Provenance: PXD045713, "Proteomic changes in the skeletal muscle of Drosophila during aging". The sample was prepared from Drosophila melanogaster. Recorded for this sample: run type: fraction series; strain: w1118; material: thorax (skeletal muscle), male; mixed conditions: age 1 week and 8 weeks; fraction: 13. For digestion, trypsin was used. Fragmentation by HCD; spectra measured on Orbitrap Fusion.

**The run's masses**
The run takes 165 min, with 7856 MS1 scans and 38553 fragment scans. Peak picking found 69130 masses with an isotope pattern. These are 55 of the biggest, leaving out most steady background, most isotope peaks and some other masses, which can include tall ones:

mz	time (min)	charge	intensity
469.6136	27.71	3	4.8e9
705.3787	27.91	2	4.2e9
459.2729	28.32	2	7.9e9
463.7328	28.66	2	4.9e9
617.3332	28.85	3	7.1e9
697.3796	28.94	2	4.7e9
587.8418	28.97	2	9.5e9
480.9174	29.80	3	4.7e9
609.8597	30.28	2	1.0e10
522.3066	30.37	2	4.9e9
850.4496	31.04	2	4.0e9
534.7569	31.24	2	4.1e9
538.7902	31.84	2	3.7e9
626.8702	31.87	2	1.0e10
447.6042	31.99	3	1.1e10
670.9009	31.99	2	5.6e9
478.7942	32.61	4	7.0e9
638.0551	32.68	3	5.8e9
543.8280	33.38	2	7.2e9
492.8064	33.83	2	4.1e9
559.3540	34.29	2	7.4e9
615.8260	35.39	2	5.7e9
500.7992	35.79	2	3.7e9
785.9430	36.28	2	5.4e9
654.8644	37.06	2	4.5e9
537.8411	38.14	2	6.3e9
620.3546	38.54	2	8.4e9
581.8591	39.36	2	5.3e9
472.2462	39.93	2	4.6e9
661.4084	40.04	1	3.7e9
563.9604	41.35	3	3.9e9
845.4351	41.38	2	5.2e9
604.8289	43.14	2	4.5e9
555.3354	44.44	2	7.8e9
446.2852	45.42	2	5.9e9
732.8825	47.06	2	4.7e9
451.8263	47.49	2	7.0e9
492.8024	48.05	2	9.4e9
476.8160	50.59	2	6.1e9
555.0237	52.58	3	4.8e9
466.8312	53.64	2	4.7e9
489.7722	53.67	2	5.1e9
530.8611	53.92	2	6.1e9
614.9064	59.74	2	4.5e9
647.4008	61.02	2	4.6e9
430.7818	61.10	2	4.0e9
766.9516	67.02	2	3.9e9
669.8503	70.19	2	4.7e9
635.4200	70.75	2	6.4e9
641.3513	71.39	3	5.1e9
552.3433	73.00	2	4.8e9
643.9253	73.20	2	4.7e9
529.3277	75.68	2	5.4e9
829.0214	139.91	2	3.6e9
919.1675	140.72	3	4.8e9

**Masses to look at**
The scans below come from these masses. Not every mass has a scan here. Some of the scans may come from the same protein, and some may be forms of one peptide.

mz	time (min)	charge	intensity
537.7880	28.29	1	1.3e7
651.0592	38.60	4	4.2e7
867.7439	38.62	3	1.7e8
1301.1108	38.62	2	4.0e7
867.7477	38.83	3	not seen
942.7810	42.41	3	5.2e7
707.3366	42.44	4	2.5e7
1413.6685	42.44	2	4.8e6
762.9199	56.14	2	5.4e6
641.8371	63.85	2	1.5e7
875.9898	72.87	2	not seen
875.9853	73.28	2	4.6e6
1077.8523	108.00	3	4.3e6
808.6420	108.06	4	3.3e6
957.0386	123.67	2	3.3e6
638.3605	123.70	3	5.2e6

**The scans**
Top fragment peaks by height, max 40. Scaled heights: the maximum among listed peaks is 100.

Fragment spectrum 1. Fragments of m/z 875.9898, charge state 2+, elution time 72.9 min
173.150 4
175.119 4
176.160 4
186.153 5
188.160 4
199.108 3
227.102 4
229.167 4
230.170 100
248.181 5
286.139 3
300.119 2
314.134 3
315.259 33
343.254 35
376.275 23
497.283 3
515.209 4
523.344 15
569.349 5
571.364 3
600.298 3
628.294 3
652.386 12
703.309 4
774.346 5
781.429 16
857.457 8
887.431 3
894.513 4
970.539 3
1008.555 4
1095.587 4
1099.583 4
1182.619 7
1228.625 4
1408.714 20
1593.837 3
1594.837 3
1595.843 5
Best candidate: [+229.1629]-LPESSNIEEFK[+229.1629]
Match probability: 0.99
Source protein: Fatty acid synthase (FASN2, M9PB21)
Peak annotations:
  230.170 tag ion
  343.254 b1
  315.259 a1
  376.275 y1
  1408.714 y10
  781.429 y4
  523.344 y2
  652.386 y3
  857.457 b6
  1182.619 y8
  569.349 b3
  227.102 PE internal
  515.209 PESSN internal
  1099.583 b8
  1228.625 b9
  894.513 y5
  1095.587 y7
  1008.555 y6
  970.539 b7
  314.134 PES internal
  628.294 PESSNI internal
  199.108 PE-CO internal

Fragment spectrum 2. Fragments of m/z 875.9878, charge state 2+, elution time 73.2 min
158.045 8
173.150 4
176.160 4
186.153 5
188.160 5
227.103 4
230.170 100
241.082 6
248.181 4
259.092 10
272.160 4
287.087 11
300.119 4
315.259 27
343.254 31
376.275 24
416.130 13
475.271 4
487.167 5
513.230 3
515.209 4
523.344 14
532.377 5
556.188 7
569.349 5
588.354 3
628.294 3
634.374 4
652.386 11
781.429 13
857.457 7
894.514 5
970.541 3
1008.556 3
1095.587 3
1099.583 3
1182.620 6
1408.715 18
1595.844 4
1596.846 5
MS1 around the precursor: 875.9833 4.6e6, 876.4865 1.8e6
Same precursor as scan 1 and at about the same time. Shared peaks include that scan's y2, y3, y4, y5, y6, y7, y8 and y10.
Best candidate: [+229.1629]-LPESSNIEEFK[+229.1629]
Match probability: 0.99
Source protein: Fatty acid synthase (FASN2, M9PB21)
Peak annotations:
  230.170 tag ion
  343.254 b1
  315.259 a1
  376.275 y1
  1408.715 y10
  523.344 y2
  781.429 y4
  652.386 y3
  259.092 EE internal
  857.457 b6
  241.082 EE-H2O internal
  1182.620 y8
  569.349 b3
  894.514 y5
  515.209 PESSN internal
  227.103 PE internal
  634.374 y3-H2O
  628.294 PESSNI internal
  1008.556 y6
  970.541 b7
  1095.587 y7
  1099.583 b8

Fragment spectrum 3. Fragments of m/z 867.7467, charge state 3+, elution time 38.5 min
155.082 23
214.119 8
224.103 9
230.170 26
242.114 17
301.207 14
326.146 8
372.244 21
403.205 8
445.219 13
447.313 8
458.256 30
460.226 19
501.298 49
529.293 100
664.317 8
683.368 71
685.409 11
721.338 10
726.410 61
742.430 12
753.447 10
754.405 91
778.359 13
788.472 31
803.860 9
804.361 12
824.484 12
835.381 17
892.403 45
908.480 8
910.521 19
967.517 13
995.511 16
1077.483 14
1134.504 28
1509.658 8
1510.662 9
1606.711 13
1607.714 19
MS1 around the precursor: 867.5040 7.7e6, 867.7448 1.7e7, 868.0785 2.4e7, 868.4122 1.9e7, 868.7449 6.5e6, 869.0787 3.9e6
Best candidate: [+229.1629]-GGGGAPGAPGSPGGGGFGGQGGGGGFGGGGGR
Match probability: 0.99
Source protein: Cuticular protein 47Ef, isoform C (Cpr47Ef, A1Z8H7)
Peak annotations:
  529.293 b5
  754.405 b8
  683.368 b7
  726.410 a8
  501.298 a5
  892.403 y12
  458.256 b4
  1134.504 y15
  230.170 tag ion
  155.082 PG internal
  1607.714 y21+i
  460.226 y6
  242.114 PGS internal
  835.381 y11
  995.511 b11
  1077.483 y14
  967.517 a11
  1606.711 y21
  778.359 y10
  804.361 y21^2+i
  721.338 y9
  1510.662 y20+i
  224.103 PGS-H2O internal
  803.860 y21^2
  908.480 b10
  403.205 y5
  664.317 y8
  326.146 PGGGG internal
  1509.658 y20

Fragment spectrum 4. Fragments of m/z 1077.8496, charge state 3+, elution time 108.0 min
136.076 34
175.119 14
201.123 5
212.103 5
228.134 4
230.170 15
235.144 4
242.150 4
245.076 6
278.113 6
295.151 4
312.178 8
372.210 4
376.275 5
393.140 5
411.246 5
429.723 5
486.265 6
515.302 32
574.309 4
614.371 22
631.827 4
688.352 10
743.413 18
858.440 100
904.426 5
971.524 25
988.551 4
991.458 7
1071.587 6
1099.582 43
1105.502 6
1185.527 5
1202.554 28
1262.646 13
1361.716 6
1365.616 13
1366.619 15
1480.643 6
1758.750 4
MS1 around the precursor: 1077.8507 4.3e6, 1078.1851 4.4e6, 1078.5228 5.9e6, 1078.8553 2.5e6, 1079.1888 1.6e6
Best candidate: [+229.1629]-GLDVEDLQYVINYDYPNSSENYVHR
Match probability: 0.99
Source protein: RNA helicase (mahe, Q9W3M7)
Peak annotations:
  858.440 b6
  1099.582 b8
  136.076 immonium Y
  515.302 b3
  1202.554 y10
  971.524 b7
  614.371 b4
  743.413 b5
  1366.619 y11+i
  230.170 tag ion
  175.119 y1
  1365.616 y11
  1262.646 b9
  688.352 y5
  312.178 y2
  991.458 y8
  245.076 ED internal
  1361.716 b10
  278.113 NY internal
  1071.587 a8
  1105.502 y9
  1480.643 y12
  904.426 y7
  1185.527 y10-NH3
  212.103 PN internal
  393.140 NYD internal
  411.246 y3
  574.309 y4
  242.150 LQ internal
  228.134 IN internal
  295.151 y2-NH3

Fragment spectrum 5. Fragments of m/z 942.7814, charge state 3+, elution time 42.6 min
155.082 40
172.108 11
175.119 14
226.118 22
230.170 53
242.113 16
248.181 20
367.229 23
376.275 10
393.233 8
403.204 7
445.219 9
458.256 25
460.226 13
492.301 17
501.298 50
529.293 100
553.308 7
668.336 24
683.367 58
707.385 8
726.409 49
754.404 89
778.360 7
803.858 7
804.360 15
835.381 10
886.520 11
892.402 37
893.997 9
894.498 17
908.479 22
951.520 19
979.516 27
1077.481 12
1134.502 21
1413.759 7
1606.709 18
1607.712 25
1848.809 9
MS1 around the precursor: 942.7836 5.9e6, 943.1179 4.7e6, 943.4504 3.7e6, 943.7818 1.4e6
Best candidate: [+229.1629]-GGGGAPGAPGAPGSPGGGGFGGQGGGGGFGGGGGR
Match probability: 0.90
Source protein: Cuticular protein 47Ef, isoform C (Cpr47Ef, A1Z8H7)
Peak annotations:
  529.293 b5
  754.404 b8
  683.367 b7
  230.170 tag ion
  501.298 a5
  726.409 a8
  155.082 PG internal
  892.402 y12
  979.516 b11
  1607.712 y21+i
  458.256 b4
  226.118 GAP internal
  908.479 b10
  1134.502 y15
  951.520 a11
  1606.709 y21
  242.113 PGS internal
  175.119 y1
  460.226 y6
  1077.481 y14
  835.381 y11
  403.204 y5
  778.360 y10
  803.858 y21^2

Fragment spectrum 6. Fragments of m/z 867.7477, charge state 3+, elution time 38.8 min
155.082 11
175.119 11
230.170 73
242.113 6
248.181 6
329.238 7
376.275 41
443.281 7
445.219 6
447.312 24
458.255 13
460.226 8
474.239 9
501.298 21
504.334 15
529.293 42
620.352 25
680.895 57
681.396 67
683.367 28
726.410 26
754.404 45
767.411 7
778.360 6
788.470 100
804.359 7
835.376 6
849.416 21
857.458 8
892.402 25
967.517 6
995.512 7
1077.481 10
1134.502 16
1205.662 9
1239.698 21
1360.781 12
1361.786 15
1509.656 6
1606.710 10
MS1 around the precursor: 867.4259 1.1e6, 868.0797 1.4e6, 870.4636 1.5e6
Same precursor as scan 3 and at about the same time. The peaks in common include scan 3's y6, y10, y11, y12, y14, y15, y20 and y21.
Best candidate: [+229.1629]-GGGGAPGAPGSPGGGGFGGQGGGGGFGGGGGR
Match probability: 0.90
Source protein: Cuticular protein 47Ef, isoform C (Cpr47Ef, A1Z8H7)
Peak annotations:
  230.170 tag ion
  754.404 b8
  529.293 b5
  683.367 b7
  726.410 a8
  892.402 y12
  501.298 a5
  1134.502 y15
  458.255 b4
  175.119 y1
  1606.710 y21
  1077.481 y14
  460.226 y6
  995.512 b11
  1509.656 y20
  835.376 y11
  242.113 PGS internal
  778.360 y10
  967.517 a11

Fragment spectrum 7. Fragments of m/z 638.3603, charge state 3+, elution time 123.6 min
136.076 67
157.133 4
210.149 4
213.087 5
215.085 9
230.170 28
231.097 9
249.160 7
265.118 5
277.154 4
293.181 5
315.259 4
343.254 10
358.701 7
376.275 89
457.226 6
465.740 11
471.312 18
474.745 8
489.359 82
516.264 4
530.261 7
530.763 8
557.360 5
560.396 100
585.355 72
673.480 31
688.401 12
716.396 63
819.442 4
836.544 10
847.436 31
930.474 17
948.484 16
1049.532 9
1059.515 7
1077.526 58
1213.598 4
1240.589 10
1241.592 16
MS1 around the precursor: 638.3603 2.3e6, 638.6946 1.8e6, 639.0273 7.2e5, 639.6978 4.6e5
Best candidate: [+229.1629]-LQNMMTEYLALK[+229.1629]
Match probability: 0.99
Source protein: NF-kappa-B essential modulator (key, Q9GYV5)
Peak annotations:
  560.396 y3
  376.275 y1
  489.359 y2
  585.355 b3
  136.076 immonium Y
  716.396 b4
  1077.526 b7
  847.436 b5
  673.480 y4
  230.170 tag ion
  471.312 b2
  930.474 b6-H2O
  948.484 b6
  688.401 a4
  343.254 b1
  1240.589 b8
  836.544 y5
  1049.532 a7
  231.097 TE internal
  1059.515 b7-H2O
  249.160 YL-CO internal
  213.087 TE-H2O internal
  557.360 a3
  819.442 a5
  315.259 a1
  277.154 YL internal

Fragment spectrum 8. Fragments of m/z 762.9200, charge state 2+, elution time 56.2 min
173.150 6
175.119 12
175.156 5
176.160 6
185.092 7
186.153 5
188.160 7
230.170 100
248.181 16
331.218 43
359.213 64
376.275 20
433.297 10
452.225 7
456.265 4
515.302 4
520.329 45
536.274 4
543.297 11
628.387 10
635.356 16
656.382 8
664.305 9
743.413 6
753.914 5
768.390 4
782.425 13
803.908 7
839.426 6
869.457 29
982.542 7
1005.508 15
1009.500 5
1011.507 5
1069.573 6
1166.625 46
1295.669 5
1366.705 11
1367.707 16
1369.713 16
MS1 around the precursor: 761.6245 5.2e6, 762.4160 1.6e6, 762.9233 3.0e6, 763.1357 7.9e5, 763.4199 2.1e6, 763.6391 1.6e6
Best candidate: [+229.1629]-EPSISFDSGK[+229.1629]
Match probability: 0.99
Source protein: Spermine synthase, isoform C (Sms, X2JB05)
Peak annotations:
  230.170 tag ion
  359.213 b1
  1166.625 y9
  520.329 y3
  331.218 a1
  869.457 y6
  376.275 y1
  635.356 y4
  1005.508 b7
  782.425 y5
  543.297 b3
  433.297 y2
  628.387 a4
  656.382 b4
  982.542 y7
  185.092 PS internal
  743.413 b5
  1069.573 y8
  753.914 precursor-H2O^2
  515.302 a3
  456.265 b2

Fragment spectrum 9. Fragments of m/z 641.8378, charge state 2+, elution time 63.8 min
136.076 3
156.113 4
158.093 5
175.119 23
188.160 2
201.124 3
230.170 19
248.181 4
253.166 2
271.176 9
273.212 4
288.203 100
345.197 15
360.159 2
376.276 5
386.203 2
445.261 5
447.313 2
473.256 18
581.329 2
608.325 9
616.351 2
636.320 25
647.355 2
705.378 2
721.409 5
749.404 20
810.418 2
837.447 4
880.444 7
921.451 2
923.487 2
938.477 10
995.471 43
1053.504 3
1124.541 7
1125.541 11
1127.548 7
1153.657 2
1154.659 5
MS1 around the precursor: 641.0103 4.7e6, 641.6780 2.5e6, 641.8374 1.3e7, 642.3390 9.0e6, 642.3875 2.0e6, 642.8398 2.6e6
Best candidate: [+229.1629]-DQYLMDLR
Match probability: 0.99
Source protein: NF-kappa-B essential modulator (key, Q9GYV5)
Peak annotations:
  288.203 y2
  995.471 b6
  636.320 b3
  175.119 y1
  749.404 b4
  230.170 tag ion
  473.256 b2
  345.197 b1
  938.477 y7
  608.325 a3
  271.176 y2-NH3
  880.444 b5
  158.093 y1-NH3
  721.409 a4
  445.261 a2
  136.076 immonium Y
  810.418 y6
  921.451 y7-NH3
  360.159 LMD internal
  386.203 y3-NH3
  647.355 y5

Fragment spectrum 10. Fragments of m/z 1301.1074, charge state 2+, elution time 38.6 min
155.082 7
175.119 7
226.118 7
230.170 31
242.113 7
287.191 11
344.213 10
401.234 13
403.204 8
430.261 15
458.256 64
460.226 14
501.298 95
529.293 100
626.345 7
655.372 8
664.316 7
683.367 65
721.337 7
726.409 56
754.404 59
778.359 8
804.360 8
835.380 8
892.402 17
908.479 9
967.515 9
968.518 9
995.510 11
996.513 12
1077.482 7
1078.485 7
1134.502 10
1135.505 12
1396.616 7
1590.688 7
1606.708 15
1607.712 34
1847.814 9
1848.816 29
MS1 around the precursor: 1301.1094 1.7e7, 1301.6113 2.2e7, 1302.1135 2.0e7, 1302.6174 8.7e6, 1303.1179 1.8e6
Same neutral mass as scan 3, at another charge and at about the same time. Recurring here: scan 3's y8, y9, y10, y11, y12, y14, y15 and y21.
Best candidate: [+229.1629]-GGGGAPGAPGSPGGGGFGGQGGGGGFGGGGGR
Match probability: 0.99
Source protein: Cuticular protein 47Ef, isoform C (Cpr47Ef, A1Z8H7)
Peak annotations:
  529.293 b5
  501.298 a5
  683.367 b7
  458.256 b4
  754.404 b8
  726.409 a8
  230.170 tag ion
  892.402 y12
  430.261 a4
  1606.708 y21
  460.226 y6
  401.234 b3
  996.513 b11+i
  1135.505 y15+i
  995.510 b11
  287.191 b1
  344.213 b2
  1134.502 y15
  968.518 a11+i
  1847.814 y24
  908.479 b10
  967.515 a11
  655.372 a7
  835.380 y11
  778.359 y10
  403.204 y5
  155.082 PG internal
  226.118 GAP internal
  1078.485 y14+i
  626.345 b6
  721.337 y9
  1077.482 y14
  242.113 PGS internal
  175.119 y1
  664.316 y8

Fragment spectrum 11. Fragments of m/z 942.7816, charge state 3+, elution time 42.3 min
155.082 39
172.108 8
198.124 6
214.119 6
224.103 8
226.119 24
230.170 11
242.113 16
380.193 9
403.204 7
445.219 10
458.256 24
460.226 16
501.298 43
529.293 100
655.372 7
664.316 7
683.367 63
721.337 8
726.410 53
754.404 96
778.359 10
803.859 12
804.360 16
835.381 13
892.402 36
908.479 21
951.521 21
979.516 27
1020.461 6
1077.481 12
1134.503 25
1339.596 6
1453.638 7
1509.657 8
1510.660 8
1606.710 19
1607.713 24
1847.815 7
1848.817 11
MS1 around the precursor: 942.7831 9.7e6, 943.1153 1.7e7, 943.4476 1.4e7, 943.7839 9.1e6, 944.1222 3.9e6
Same precursor as scan 5 and at about the same time. Recurring here: scan 5's y6, y10, y11, y12, y14, y15, y21 and y21^2.
Best candidate: [+229.1629]-GGGGAPGAPGAPGSPGGGGFGGQGGGGGFGGGGGR
Match probability: 0.99
Source protein: Cuticular protein 47Ef, isoform C (Cpr47Ef, A1Z8H7)
Peak annotations:
  529.293 b5
  754.404 b8
  683.367 b7
  726.410 a8
  501.298 a5
  155.082 PG internal
  892.402 y12
  979.516 b11
  1134.503 y15
  458.256 b4
  1607.713 y21+i
  226.119 GAP internal
  951.521 a11
  908.479 b10
  1606.710 y21
  242.113 PGS internal
  460.226 y6
  804.360 y21^2+i
  835.381 y11
  803.859 y21^2
  1077.481 y14
  230.170 tag ion
  1848.817 y24+i
  778.359 y10
  380.193 PGAPG internal
  721.337 y9
  1510.660 y20+i
  224.103 PGS-H2O internal
  1509.657 y20
  655.372 a7
  664.316 y8
  403.204 y5
  1847.815 y24
  1020.461 y13

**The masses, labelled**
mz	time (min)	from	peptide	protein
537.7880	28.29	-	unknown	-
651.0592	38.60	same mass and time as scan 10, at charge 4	[+229.1629]-GGGGAPGAPGSPGGGGFGGQGGGGGFGGGGGR	Cpr47Ef
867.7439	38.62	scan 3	[+229.1629]-GGGGAPGAPGSPGGGGFGGQGGGGGFGGGGGR	Cpr47Ef
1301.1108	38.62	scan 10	[+229.1629]-GGGGAPGAPGSPGGGGFGGQGGGGGFGGGGGR	Cpr47Ef
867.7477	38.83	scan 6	[+229.1629]-GGGGAPGAPGSPGGGGFGGQGGGGGFGGGGGR	Cpr47Ef
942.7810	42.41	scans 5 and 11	[+229.1629]-GGGGAPGAPGAPGSPGGGGFGGQGGGGGFGGGGGR	Cpr47Ef
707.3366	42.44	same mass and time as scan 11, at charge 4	[+229.1629]-GGGGAPGAPGAPGSPGGGGFGGQGGGGGFGGGGGR	Cpr47Ef
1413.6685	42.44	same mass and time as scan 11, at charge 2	[+229.1629]-GGGGAPGAPGAPGSPGGGGFGGQGGGGGFGGGGGR	Cpr47Ef
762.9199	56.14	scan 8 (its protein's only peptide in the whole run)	[+229.1629]-EPSISFDSGK[+229.1629]	Sms (rests on one peptide)
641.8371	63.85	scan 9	[+229.1629]-DQYLMDLR	key
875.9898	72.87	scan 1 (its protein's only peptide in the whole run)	[+229.1629]-LPESSNIEEFK[+229.1629]	FASN2 (rests on one peptide)
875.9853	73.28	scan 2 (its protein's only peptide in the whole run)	[+229.1629]-LPESSNIEEFK[+229.1629]	FASN2 (rests on one peptide)
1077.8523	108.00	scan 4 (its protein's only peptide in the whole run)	[+229.1629]-GLDVEDLQYVINYDYPNSSENYVHR	mahe (rests on one peptide)
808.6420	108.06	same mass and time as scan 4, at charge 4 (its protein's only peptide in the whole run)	[+229.1629]-GLDVEDLQYVINYDYPNSSENYVHR	mahe (rests on one peptide)
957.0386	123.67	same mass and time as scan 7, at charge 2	[+229.1629]-LQNMMTEYLALK[+229.1629]	key
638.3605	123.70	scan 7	[+229.1629]-LQNMMTEYLALK[+229.1629]	key

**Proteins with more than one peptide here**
- Scans 3, 5, 6, 10 and 11: 2 peptides of Cuticular protein 47Ef, isoform C (Cpr47Ef, A1Z8H7). These scans cover residues 360-391 and 423-457 of its 612 residues.
- Scans 7 and 9: 2 peptides of NF-kappa-B essential modulator (key, Q9GYV5). These scans cover residues 114-125 and 296-303 of its 387 residues.